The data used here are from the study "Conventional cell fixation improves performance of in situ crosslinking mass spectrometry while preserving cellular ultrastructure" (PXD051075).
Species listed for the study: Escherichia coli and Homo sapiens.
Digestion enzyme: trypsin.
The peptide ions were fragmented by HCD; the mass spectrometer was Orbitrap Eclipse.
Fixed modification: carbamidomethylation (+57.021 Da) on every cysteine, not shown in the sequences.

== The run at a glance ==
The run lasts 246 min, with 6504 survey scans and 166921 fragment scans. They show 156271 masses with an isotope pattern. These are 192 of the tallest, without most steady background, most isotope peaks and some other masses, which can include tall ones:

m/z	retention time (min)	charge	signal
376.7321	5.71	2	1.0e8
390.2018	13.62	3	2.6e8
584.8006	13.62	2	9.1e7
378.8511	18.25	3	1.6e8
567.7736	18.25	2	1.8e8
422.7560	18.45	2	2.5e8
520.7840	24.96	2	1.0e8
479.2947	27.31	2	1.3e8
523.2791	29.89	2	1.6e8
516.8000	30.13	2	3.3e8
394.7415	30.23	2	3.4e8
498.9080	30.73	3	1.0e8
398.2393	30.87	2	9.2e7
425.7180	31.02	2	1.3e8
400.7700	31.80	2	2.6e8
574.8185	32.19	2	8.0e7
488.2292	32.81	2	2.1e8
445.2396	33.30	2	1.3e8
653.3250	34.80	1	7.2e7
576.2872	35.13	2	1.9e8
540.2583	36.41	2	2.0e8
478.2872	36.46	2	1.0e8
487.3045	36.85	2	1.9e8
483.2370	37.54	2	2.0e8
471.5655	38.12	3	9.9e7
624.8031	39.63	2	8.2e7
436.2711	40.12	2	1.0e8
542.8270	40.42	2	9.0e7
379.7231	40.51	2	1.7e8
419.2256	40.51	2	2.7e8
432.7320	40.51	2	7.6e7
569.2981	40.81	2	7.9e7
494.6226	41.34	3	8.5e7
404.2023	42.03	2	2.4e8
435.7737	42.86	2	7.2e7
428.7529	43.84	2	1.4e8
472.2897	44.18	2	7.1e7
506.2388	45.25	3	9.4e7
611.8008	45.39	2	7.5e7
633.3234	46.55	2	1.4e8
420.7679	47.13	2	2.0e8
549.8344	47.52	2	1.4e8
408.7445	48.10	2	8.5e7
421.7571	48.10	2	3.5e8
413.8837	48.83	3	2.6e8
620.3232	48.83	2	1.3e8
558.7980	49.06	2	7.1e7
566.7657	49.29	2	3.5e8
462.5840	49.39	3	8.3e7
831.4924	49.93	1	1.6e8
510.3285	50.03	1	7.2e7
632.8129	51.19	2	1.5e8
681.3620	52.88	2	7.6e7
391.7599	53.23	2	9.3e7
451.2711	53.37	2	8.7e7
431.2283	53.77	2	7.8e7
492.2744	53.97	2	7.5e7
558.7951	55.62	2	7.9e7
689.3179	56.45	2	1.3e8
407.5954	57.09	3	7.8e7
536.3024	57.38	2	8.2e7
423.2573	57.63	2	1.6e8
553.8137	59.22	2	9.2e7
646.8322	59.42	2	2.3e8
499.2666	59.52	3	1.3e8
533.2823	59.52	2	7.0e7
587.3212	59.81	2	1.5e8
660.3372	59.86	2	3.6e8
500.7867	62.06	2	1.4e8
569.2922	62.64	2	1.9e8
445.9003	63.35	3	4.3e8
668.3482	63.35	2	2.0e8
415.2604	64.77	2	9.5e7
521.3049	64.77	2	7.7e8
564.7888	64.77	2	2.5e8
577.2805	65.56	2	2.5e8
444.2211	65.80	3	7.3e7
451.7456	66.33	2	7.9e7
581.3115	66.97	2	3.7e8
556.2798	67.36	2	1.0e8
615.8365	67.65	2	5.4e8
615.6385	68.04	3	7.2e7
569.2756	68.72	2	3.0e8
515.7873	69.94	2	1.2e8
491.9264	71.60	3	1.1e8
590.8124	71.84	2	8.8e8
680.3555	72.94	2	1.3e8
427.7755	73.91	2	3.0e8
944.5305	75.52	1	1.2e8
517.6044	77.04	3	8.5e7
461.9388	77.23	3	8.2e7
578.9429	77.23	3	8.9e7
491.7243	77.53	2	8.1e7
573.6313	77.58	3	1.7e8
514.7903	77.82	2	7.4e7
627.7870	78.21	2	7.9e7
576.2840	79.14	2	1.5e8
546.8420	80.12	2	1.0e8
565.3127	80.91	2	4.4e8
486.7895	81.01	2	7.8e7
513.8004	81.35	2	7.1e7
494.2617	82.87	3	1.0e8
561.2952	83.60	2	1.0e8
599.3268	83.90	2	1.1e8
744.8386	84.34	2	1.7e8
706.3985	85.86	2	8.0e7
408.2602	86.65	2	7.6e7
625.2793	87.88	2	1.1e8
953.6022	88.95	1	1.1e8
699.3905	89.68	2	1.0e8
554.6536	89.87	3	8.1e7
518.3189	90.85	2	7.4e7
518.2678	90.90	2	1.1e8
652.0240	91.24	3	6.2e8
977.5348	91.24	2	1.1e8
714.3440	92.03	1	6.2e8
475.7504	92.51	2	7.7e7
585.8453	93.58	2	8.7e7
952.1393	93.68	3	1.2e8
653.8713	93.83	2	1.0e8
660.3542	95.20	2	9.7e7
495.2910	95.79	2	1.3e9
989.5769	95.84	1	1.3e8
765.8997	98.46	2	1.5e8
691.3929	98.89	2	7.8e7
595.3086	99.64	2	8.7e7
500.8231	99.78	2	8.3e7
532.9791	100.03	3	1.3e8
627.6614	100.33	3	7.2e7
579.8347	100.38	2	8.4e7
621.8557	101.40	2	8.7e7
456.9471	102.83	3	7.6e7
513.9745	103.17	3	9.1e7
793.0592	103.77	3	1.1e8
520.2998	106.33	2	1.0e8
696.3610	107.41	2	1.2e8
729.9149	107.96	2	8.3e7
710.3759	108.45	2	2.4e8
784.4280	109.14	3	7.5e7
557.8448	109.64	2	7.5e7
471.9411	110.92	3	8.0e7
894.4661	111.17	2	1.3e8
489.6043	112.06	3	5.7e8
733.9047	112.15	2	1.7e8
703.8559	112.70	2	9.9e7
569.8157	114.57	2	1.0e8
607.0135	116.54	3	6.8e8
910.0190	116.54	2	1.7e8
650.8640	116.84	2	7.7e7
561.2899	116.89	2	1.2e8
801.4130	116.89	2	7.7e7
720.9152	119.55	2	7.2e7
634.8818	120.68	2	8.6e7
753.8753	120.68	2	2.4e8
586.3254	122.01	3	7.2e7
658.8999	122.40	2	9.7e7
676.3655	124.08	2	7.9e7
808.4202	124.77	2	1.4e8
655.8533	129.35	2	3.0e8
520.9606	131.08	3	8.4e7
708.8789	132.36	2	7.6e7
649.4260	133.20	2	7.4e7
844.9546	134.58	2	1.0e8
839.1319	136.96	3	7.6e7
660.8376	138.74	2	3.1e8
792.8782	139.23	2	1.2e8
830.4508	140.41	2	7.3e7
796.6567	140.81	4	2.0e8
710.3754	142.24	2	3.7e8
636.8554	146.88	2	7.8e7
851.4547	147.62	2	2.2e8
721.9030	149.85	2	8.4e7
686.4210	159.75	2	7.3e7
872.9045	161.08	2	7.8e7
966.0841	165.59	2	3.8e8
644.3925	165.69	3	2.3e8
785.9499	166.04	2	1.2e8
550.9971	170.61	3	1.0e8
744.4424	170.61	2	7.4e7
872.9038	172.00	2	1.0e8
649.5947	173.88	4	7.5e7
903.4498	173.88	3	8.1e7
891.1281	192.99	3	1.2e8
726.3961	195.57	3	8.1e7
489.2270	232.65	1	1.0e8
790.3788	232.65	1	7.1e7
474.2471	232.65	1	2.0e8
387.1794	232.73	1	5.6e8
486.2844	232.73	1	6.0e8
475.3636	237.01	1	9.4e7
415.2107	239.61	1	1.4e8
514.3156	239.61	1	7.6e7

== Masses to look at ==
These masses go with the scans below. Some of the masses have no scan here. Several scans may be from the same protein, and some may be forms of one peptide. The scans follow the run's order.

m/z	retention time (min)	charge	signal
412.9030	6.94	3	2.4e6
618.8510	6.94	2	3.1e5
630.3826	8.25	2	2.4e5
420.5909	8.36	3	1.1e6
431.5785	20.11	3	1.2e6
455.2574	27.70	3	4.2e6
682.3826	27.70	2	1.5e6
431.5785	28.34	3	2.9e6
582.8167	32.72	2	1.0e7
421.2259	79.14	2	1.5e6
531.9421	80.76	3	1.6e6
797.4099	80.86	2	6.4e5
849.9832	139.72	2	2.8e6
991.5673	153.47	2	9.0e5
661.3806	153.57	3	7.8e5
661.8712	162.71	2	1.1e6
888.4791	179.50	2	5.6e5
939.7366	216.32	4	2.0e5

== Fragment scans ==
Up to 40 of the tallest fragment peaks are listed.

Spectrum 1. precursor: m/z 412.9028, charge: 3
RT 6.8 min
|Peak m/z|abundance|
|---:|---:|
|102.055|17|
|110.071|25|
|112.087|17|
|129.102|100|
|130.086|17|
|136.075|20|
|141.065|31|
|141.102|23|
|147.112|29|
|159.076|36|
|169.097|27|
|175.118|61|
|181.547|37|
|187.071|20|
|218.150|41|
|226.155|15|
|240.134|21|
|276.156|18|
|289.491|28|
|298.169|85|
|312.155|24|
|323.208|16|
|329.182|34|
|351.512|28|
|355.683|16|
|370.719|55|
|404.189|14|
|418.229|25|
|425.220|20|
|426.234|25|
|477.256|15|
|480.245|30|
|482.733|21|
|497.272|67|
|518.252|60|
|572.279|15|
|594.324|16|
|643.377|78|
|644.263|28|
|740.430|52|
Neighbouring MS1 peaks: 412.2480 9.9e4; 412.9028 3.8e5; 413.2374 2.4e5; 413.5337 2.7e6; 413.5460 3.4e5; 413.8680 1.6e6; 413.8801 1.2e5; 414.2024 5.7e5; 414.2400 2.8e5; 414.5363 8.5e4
Top candidate: KEAPAPPKAEAK
ID confidence: 99%
Also possible: none in contention
Source protein: Large ribosomal subunit protein uL23 (RPL23A, P62750)
Labelled peaks: 102.055 = immonium E; 129.102 = y1-18; 130.086 = y1-17; 147.112 = y1; 218.150 = y2; 240.134 = b2-18; 312.155 = b3-17; 323.208 = int. PPK; 329.182 = b3; 370.719 = y7(2+); 418.229 = y4; 426.234 = b4; 480.245 = b5-17; 497.272 = b5; 594.324 = b6; 643.377 = y6; 740.430 = y7

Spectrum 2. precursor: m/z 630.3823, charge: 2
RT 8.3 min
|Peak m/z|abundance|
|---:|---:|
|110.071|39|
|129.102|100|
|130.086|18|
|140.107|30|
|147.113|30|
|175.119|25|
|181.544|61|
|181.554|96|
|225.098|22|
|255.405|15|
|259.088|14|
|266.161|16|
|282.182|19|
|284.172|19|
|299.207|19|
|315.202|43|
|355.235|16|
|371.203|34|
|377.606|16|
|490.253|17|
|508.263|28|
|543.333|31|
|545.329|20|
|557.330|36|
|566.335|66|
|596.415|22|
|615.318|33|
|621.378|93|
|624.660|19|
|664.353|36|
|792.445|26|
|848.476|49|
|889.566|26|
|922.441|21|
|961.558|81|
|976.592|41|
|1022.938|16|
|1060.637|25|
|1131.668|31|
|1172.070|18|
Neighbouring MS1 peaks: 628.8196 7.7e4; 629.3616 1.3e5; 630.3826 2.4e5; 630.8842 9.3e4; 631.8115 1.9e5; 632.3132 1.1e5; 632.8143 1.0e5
Top candidate: KAVLK[Propionyl]GVHSHK
ID confidence: 90%
Also possible: none in contention
Source protein: Large ribosomal subunit protein uL23 (RPL23A, P62750)
Labelled peaks: 110.071 = immonium H; 129.102 = y1-18; 130.086 = y1-17; 147.113 = y1; 225.098 = int. HS; 266.161 = y2-18; 282.182 = b3-17; 284.172 = y2; 299.207 = b3; 355.235 = int. LK[Propionyl]G; 371.203 = y3; 490.253 = y4-18; 508.263 = y4; 557.330 = b10(2+); 566.335 = y10(2+); 596.415 = b5; 621.378 = p-18(2+); 664.353 = y6; 848.476 = y7; 889.566 = b8; 961.558 = y8; 976.592 = b9; 1060.637 = y9; 1131.668 = y10

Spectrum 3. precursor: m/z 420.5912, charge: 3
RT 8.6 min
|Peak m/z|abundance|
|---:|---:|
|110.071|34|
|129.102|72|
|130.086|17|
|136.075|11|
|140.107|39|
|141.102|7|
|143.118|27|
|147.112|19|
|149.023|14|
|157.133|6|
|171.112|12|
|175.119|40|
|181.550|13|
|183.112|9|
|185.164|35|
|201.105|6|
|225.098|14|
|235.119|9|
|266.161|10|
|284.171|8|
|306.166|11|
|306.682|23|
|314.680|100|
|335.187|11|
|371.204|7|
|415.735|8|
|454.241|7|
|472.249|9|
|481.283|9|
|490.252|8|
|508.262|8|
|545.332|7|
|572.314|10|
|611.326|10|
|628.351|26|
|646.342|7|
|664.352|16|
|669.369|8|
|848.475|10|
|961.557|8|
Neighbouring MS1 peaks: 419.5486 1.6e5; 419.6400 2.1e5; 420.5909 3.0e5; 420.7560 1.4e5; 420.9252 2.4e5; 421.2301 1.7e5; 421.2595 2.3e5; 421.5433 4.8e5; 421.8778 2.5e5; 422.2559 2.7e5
The same neutral mass as scan 2, at another charge and at about the same time. Recurring here: that scan's y1, y2, y3, y4, y6, y7 and y8.
Top candidate: KAVLK[Propionyl]GVHSHK
ID confidence: 90%
Also possible: none in contention
Source protein: Large ribosomal subunit protein uL23 (RPL23A, P62750)
Labelled peaks: 110.071 = immonium H; 129.102 = y1-18; 130.086 = y1-17; 141.102 = b3-18(2+); 147.112 = y1; 183.112 = b2-17; 266.161 = y2-18; 284.171 = y2; 371.204 = y3; 415.735 = y7-18(2+); 481.283 = y8(2+); 490.252 = y4-18; 508.262 = y4; 646.342 = y6-18; 664.352 = y6; 848.475 = y7; 961.557 = y8

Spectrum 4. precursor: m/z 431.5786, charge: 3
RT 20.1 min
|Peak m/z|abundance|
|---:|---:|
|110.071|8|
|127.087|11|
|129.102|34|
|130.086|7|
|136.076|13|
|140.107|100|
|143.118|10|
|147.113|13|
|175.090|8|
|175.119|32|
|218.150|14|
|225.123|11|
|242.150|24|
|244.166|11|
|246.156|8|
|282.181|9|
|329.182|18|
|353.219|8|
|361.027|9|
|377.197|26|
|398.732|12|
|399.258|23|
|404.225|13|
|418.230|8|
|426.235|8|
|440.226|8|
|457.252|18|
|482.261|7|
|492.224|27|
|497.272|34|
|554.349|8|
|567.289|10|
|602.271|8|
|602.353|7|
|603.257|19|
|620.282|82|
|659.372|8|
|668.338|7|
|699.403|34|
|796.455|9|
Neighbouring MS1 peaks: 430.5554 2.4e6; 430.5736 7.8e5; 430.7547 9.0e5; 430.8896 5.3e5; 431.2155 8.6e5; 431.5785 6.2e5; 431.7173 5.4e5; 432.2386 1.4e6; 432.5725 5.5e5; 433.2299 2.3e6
Against scan 1, the neutral mass is about 56.03 Da heavier. Shared peaks include that scan's b3, b4, b5, y1, y2 and y4. Moved by the same mass, divided by the ion's charge: that scan's y6 to 699.403, y7 to 796.455, y7(2+) to 398.732.
Top candidate: KEAPAPPK[Propionyl]AEAK
ID confidence: 90%
Also possible: none in contention
Source protein: Large ribosomal subunit protein uL23 (RPL23A, P62750)
Labelled peaks: 129.102 = y1-18; 130.086 = y1-17; 147.113 = y1; 218.150 = y2; 329.182 = b3; 353.219 = int. PK[Propionyl]A; 398.732 = y7(2+); 418.230 = y4; 426.235 = b4; 482.261 = int. PK[Propionyl]AE; 497.272 = b5; 602.353 = y5; 699.403 = y6; 796.455 = y7

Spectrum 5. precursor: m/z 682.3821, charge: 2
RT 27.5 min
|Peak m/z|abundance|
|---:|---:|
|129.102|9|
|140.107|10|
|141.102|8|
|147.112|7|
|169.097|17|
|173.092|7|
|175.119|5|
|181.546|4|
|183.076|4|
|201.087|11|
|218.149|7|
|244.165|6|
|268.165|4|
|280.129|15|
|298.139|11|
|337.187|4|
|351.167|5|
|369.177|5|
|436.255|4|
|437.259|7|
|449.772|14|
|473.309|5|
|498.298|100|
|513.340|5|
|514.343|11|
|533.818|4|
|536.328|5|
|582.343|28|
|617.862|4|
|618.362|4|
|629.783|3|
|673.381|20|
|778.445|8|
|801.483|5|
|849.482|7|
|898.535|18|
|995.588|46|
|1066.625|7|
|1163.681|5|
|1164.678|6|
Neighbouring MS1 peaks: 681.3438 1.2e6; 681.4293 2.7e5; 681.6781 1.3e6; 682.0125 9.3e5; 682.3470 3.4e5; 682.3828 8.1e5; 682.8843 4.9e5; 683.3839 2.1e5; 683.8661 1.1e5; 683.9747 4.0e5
Top candidate: EAPAPPKAEAK[Propionyl]AK
ID confidence: 85%
Also possible: none in contention
Source protein: Large ribosomal subunit protein uL23 (RPL23A, P62750)
Labelled peaks: 129.102 = y1-18; 141.102 = int. AP-28; 147.112 = y1; 169.097 = int. AP; 173.092 = a2; 183.076 = b2-18; 201.087 = b2; 218.149 = y2; 280.129 = b3-18; 298.139 = b3; 337.187 = b7-18(2+); 351.167 = b4-18; 369.177 = b4; 449.772 = y8(2+); 473.309 = y4; 498.298 = y9(2+); 533.818 = y10(2+); 582.343 = y11(2+); 617.862 = y12(2+); 618.362 = y12(2+) isotope; 673.381 = y6; 801.483 = y7; 898.535 = y8; 995.588 = y9; 1066.625 = y10; 1163.681 = y11; 1164.678 = y11 isotope

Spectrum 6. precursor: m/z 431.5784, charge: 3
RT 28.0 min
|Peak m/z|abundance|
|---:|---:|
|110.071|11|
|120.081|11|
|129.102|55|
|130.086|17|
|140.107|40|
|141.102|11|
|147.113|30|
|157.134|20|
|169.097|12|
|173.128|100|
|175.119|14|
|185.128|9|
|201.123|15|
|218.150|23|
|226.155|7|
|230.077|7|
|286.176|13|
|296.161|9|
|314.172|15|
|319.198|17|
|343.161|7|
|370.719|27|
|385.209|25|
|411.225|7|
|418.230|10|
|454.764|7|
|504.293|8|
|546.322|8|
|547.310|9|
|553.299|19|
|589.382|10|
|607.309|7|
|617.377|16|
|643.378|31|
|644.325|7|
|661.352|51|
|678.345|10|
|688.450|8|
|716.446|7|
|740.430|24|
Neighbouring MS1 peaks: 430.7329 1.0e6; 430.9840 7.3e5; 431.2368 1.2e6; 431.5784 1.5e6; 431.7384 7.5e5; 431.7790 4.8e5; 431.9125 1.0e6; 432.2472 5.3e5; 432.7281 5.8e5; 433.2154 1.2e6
Same precursor as scan 4, but 8 min later. A modification may sit on another residue here, which would move the fragments between the two sites. Recurring here: that scan's y1, y2 and y4.
Top candidate: [Propionyl]-KEAPAPPKAEAK
ID confidence: 60%
Also possible: K[Propionyl]EAPAPPKAEAK [30%]
Source protein: Large ribosomal subunit protein uL23 (RPL23A, P62750)
Labelled peaks (first sequence): 129.102 = y1-18; 130.086 = y1-17; 141.102 = int. AP-28; 147.113 = y1; 157.134 = a1; 169.097 = int. AP; 185.128 = b1; 201.123 = y2-17; 218.150 = y2; 226.155 = int. PK; 286.176 = a2; 296.161 = b2-18; 314.172 = b2; 370.719 = y7(2+); 385.209 = b3; 418.230 = y4; 454.764 = y9(2+); 546.322 = y5; 553.299 = b5; 643.378 = y6; 740.430 = y7

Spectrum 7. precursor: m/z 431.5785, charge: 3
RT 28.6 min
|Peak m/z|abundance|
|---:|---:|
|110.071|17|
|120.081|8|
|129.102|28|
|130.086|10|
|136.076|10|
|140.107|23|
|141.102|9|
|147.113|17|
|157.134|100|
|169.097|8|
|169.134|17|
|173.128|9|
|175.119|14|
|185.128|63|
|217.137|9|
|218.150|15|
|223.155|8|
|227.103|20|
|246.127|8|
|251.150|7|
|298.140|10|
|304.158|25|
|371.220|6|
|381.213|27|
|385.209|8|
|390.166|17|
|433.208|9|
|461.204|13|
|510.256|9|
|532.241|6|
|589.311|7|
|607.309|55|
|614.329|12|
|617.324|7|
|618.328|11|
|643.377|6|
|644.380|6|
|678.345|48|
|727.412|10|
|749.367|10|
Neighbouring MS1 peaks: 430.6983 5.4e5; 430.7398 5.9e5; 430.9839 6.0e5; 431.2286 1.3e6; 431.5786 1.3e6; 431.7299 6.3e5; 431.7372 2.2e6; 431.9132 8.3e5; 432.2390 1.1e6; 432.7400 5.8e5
Top candidate: K[Propionyl]EAPAPPKAEAK
ID confidence: 35%
Also possible: none in contention
Source protein: Large ribosomal subunit protein uL23 (RPL23A, P62750), if the peptide is right
Labelled peaks: 129.102 = y1-18; 130.086 = y1-17; 147.113 = y1; 157.134 = a1; 218.150 = y2; 298.140 = int. EAP; 385.209 = b3; 643.377 = y6

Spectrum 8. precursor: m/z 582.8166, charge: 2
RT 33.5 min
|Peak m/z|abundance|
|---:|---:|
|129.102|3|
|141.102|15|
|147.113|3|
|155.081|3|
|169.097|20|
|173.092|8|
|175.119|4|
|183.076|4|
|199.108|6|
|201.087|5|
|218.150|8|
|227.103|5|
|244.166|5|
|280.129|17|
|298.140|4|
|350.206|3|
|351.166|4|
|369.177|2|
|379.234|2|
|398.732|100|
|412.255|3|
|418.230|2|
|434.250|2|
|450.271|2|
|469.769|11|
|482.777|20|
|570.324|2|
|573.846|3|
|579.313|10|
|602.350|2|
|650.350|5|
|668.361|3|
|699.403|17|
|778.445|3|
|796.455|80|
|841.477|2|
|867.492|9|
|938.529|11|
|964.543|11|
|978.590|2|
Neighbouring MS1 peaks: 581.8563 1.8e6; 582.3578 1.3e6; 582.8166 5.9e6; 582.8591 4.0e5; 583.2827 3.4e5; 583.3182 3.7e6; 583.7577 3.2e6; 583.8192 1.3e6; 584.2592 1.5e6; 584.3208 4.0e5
Against scan 4, the neutral mass is about 128.10 Da lighter. Recurring here: that scan's y1, y2, y4, y5, y6, y7 and y7(2+). Moved by the same mass: scan 4's b3 to 201.087 (b2 here), b4 to 298.140 (b3 here), b5 to 369.177 (b4 here).
Top candidate: EAPAPPK[Propionyl]AEAK
ID confidence: 90%
Also possible: none in contention
Source protein: Large ribosomal subunit protein uL23 (RPL23A, P62750)
Labelled peaks: 129.102 = y1-18; 141.102 = int. AP-28; 147.113 = y1; 169.097 = int. AP; 173.092 = a2; 183.076 = b2-18; 201.087 = b2; 218.150 = y2; 280.129 = b3-18; 298.140 = b3; 350.206 = y6(2+); 351.166 = b4-18; 369.177 = b4; 379.234 = int. PPK[Propionyl]; 398.732 = y7(2+); 418.230 = y4; 434.250 = y8(2+); 450.271 = int. APPK[Propionyl]; 482.777 = y9(2+); 579.313 = int. PPK[Propionyl]AE; 602.350 = y5; 650.350 = int. PPK[Propionyl]AEA; 699.403 = y6; 778.445 = y7-18; 796.455 = y7; 867.492 = y8; 964.543 = y9

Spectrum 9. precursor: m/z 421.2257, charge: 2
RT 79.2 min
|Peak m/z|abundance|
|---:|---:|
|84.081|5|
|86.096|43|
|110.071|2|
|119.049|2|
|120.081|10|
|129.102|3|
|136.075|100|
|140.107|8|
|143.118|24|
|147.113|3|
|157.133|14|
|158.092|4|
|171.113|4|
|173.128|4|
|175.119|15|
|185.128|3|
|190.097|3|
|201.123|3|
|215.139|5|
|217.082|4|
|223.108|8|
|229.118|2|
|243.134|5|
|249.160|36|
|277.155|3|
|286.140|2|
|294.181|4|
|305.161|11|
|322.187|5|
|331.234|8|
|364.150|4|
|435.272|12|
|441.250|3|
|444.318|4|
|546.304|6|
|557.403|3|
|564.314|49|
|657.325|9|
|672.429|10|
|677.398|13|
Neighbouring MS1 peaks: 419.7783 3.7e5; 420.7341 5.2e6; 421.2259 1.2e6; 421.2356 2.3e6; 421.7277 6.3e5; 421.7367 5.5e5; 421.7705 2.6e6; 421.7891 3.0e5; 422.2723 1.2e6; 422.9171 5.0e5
Top candidate: ALSEFFK
ID confidence: 95%
Also possible: none in contention
Source protein: Isoform 8 of Filamin-B (FLNB, O75369-8)
Labelled peaks: 84.081 = immonium K-17; 86.096 = immonium L/I; 120.081 = immonium F; 129.102 = y1-18; 147.113 = y1; 157.133 = a2; 185.128 = b2; 277.155 = y2-17; 294.181 = y2; 364.150 = int. SEF; 441.250 = y3; 657.325 = y5

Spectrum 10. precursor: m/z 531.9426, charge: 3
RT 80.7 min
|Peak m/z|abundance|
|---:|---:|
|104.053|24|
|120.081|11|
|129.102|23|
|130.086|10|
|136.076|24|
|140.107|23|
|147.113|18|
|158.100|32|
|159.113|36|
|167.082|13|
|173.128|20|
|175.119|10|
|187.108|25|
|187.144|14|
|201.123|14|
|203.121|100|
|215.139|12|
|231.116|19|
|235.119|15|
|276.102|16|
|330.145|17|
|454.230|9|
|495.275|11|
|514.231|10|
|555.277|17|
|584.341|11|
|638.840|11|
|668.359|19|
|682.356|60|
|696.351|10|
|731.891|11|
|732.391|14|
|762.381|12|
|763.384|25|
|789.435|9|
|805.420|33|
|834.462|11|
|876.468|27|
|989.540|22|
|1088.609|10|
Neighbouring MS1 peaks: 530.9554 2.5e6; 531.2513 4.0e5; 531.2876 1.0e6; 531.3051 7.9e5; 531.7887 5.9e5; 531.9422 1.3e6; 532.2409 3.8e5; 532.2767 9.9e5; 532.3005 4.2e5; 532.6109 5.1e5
Top candidate: MVSGMVK[Propionyl]HITGSYK
ID confidence: 90%
Also possible: none in contention
Source protein: Lysine--tRNA ligase (KARS1, Q15046)
Labelled peaks: 104.053 = immonium M; 129.102 = y1-18; 130.086 = y1-17; 136.076 = immonium Y; 147.113 = y1; 159.113 = int. VS-28; 187.108 = int. VS; 187.144 = int. IT-28; 203.121 = a2; 215.139 = int. IT; 231.116 = b2; 276.102 = int. SGM; 454.230 = y4; 495.275 = y8(2+); 555.277 = y5; 638.840 = y11(2+); 668.359 = y6; 682.356 = y12(2+); 731.891 = y13(2+); 732.391 = y13(2+) isotope; 805.420 = y7; 989.540 = y8; 1088.609 = y9

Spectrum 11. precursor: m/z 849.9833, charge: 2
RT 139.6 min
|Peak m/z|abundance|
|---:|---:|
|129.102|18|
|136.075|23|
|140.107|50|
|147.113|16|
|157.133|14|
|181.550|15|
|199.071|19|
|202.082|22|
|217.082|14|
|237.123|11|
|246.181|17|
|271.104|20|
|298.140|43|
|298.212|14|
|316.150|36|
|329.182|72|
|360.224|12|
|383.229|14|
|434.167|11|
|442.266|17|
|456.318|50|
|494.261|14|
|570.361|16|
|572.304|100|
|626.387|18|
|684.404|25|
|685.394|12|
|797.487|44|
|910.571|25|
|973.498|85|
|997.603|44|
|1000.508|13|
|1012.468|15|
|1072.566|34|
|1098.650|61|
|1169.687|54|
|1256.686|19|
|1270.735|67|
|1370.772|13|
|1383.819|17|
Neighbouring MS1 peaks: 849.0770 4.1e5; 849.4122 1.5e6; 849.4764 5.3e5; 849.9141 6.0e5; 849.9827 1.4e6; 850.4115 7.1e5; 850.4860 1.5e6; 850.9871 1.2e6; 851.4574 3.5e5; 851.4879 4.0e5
Top candidate: ESVLTATSILNNPIVK
ID confidence: 99%
Also possible: none in contention
Source protein: DBIRD complex subunit ZNF326 (ZNF326, Q5BKZ1)
Labelled peaks: 129.102 = y1-18; 147.113 = y1; 199.071 = b2-18; 217.082 = b2; 246.181 = y2; 298.140 = b3-18; 316.150 = b3; 456.318 = y4; 570.361 = y5; 684.404 = y6; 797.487 = y7; 910.571 = y8; 997.603 = y9; 1098.650 = y10; 1169.687 = y11; 1270.735 = y12; 1383.819 = y13

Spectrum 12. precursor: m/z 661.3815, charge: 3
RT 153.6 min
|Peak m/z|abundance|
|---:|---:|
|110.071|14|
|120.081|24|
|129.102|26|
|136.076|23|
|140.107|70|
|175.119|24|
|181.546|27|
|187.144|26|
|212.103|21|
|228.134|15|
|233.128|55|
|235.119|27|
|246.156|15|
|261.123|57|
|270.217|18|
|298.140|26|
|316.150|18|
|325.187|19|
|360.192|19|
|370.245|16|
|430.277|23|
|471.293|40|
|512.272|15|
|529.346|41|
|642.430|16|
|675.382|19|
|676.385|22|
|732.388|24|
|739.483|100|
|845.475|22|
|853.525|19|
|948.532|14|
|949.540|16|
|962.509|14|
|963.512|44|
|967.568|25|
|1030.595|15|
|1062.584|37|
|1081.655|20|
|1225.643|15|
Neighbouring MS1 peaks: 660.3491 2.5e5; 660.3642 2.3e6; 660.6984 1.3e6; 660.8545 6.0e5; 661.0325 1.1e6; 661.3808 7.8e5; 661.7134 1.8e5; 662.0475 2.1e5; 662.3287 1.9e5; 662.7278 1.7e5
Against scan 11, this peptide measures about 283.17 Da heavier. Shared peaks include scan 11's b3. Shifted by that mass: that scan's y1 to 430.277 (y3 here), y2 to 529.346 (y4 here), y4 to 739.483 (y6 here), y5 to 853.525 (y7 here), y6 to 967.568 (y8 here).
Top candidate: ESVLTATSILNNPIVK[Propionyl]AR
ID confidence: 90%
Also possible: none in contention
Source protein: DBIRD complex subunit ZNF326 (ZNF326, Q5BKZ1)
Labelled peaks: 175.119 = y1; 246.156 = y2; 298.140 = b3-18; 316.150 = b3; 325.187 = int. NPI; 370.245 = y6(2+); 430.277 = y3; 512.272 = b5-18; 529.346 = y4; 642.430 = y5; 739.483 = y6; 853.525 = y7; 967.568 = y8; 1225.643 = b12-18

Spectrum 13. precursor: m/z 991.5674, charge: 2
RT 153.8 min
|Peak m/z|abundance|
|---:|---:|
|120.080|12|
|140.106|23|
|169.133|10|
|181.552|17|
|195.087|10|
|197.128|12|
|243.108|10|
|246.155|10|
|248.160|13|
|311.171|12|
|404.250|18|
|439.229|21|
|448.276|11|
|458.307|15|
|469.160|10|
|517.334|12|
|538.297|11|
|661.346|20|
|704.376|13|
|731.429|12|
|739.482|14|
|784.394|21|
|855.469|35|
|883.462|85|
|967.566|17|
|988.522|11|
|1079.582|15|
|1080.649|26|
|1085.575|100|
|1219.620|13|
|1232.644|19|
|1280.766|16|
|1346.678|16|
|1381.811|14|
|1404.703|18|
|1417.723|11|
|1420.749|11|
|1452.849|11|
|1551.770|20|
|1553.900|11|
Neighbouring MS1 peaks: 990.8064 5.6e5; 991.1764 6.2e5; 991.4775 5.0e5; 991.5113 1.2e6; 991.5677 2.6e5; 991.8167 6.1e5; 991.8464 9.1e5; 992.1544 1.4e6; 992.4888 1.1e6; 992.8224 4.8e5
Top candidate: ESVLTATSILNNPIVK[Propionyl]AR
ID confidence: 35%
Also possible: none in contention
Source protein: DBIRD complex subunit ZNF326 (ZNF326, Q5BKZ1), if the peptide is right
Labelled peaks: 246.155 = y2; 739.482 = y6; 967.566 = y8; 1080.649 = y9; 1280.766 = y11; 1381.811 = y12; 1452.849 = y13; 1553.900 = y14

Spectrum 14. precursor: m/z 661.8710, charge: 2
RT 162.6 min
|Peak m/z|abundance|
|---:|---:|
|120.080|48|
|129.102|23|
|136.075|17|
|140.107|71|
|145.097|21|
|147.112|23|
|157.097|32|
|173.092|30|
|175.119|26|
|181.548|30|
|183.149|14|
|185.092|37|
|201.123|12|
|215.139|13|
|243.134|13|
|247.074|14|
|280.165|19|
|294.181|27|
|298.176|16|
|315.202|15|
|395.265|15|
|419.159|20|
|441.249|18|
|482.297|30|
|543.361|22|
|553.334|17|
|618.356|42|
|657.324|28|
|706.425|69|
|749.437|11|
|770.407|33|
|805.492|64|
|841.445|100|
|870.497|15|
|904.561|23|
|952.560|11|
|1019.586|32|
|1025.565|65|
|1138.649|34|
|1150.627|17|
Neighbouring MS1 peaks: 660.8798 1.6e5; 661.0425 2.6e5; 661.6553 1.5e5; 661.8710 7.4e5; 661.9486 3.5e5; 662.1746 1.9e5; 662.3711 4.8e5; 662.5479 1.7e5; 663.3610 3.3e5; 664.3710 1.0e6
Against scan 9, this peptide measures about 481.29 Da heavier. The peaks in common include that scan's y1, y2, y3 and y5.
Top candidate: SPLK[Propionyl]ALSEFFK
ID confidence: 90%
Also possible: none in contention
Source protein: Isoform 8 of Filamin-B (FLNB, O75369-8)
Labelled peaks: 120.080 = immonium F; 129.102 = y1-18; 147.112 = y1; 157.097 = a2; 185.092 = b2; 201.123 = int. LS; 280.165 = b3-18; 294.181 = y2; 298.176 = b3; 395.265 = int. PLK[Propionyl]; 441.249 = y3; 482.297 = b4; 553.334 = b5; 618.356 = y10(2+); 657.324 = y5; 770.407 = y6; 841.445 = y7; 1025.565 = y8; 1138.649 = y9

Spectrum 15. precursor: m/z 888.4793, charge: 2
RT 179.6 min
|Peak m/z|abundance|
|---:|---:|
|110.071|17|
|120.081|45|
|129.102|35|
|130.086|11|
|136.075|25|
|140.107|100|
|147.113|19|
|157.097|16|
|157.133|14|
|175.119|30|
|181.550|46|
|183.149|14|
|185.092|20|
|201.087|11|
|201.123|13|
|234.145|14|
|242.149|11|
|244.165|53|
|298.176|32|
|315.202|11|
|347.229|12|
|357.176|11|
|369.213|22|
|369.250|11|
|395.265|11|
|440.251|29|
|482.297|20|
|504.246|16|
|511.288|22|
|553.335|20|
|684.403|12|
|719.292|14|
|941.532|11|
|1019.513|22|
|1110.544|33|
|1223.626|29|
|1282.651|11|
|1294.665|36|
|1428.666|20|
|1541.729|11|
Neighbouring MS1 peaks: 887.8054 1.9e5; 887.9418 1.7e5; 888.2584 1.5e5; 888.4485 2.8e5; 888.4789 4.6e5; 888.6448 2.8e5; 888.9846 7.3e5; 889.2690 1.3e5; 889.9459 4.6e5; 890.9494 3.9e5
Compared with scan 14, the neutral mass is about 453.22 Da heavier. Shared peaks include scan 14's b2, b3, b4, b5 and y1. Shifted by that mass: that scan's y5 to 1110.544 (y9 here), y6 to 1223.626 (y10 here), y7 to 1294.665 (y11 here).
Top candidate: SPLK[Propionyl]ALSEFFK[Propionyl]GDPK
ID confidence: 90%
Also possible: none in contention
Source protein: Isoform 8 of Filamin-B (FLNB, O75369-8)
Labelled peaks: 120.081 = immonium F; 129.102 = y1-18; 130.086 = y1-17; 147.113 = y1; 157.097 = a2; 185.092 = b2; 244.165 = y2; 298.176 = b3; 357.176 = int. K[Propionyl]GD; 369.250 = int. LK[Propionyl]A; 395.265 = int. PLK[Propionyl]; 482.297 = b4; 504.246 = int. FK[Propionyl]GD; 553.335 = b5; 1110.544 = y9; 1223.626 = y10; 1294.665 = y11

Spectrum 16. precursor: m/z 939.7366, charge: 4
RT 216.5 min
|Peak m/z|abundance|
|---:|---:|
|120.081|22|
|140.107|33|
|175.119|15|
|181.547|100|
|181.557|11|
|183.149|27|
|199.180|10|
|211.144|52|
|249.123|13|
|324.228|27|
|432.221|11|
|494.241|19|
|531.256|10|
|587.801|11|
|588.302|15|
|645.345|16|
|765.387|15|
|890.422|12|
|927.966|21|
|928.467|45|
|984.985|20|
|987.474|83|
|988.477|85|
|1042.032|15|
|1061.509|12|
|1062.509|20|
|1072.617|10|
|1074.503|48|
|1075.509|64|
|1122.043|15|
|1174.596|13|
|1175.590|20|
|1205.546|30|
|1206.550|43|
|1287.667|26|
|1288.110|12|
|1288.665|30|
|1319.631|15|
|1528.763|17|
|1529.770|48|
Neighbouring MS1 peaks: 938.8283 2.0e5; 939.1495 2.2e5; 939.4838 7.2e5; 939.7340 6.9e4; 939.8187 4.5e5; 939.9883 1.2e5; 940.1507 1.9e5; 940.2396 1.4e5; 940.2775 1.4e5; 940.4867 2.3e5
Top candidate: LLDK[Propionyl]LVGEFLEVTCINPTFICDHPQIMSPLAK picked at isotope +1
ID confidence: 20%
Also possible: NKDIAFLEAQIYEYVEILGEQRHLTHENVQR [15%]
Source protein: Lysine--tRNA ligase (KARS1, Q15046), if the peptide is right
Labelled peaks (first sequence): 120.081 = immonium F; 199.180 = a2; 927.966 = y16(2+); 928.467 = y16(2+) isotope; 984.985 = y17(2+); 987.474 = y25(3+)

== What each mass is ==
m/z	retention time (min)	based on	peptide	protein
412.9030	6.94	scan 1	KEAPAPPKAEAK	RPL23A
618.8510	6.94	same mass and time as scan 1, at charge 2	KEAPAPPKAEAK	RPL23A
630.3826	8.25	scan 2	KAVLK[Propionyl]GVHSHK	RPL23A
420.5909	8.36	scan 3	KAVLK[Propionyl]GVHSHK	RPL23A
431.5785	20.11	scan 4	KEAPAPPK[Propionyl]AEAK	RPL23A
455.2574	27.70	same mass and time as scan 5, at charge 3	EAPAPPKAEAK[Propionyl]AK	RPL23A
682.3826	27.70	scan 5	EAPAPPKAEAK[Propionyl]AK	RPL23A
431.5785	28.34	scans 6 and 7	[Propionyl]-KEAPAPPKAEAK (site uncertain)	RPL23A
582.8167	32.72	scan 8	EAPAPPK[Propionyl]AEAK	RPL23A
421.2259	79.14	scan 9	ALSEFFK	FLNB
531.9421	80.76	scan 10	MVSGMVK[Propionyl]HITGSYK	KARS1
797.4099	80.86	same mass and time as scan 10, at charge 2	MVSGMVK[Propionyl]HITGSYK	KARS1
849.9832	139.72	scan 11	ESVLTATSILNNPIVK	ZNF326
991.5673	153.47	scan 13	ESVLTATSILNNPIVK[Propionyl]AR (only a guess)	ZNF326, if the peptide is right
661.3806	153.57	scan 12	ESVLTATSILNNPIVK[Propionyl]AR	ZNF326
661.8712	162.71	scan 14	SPLK[Propionyl]ALSEFFK	FLNB
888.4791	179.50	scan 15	SPLK[Propionyl]ALSEFFK[Propionyl]GDPK	FLNB
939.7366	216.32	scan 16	LLDK[Propionyl]LVGEFLEVTCINPTFICDHPQIMSPLAK picked at isotope +1 (only a guess)	KARS1, if the peptide is right

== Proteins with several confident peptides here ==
- Scans 1, 2, 3, 4, 5, 6 and 8: 4 peptides of Large ribosomal subunit protein uL23 (RPL23A, P62750). These scans cover residues 7-20 and 26-36 of its 156 residues. Scan 7 may belong here too.
- Scans 9, 14 and 15: 3 peptides of Isoform 8 of Filamin-B (FLNB, O75369-8). These scans cover residues 1474-1488 of its 2633 residues.
- Scans 11 and 12: 2 peptides of DBIRD complex subunit ZNF326 (ZNF326, Q5BKZ1). These scans cover residues 444-461 of its 582 residues. Scan 13 may belong here too.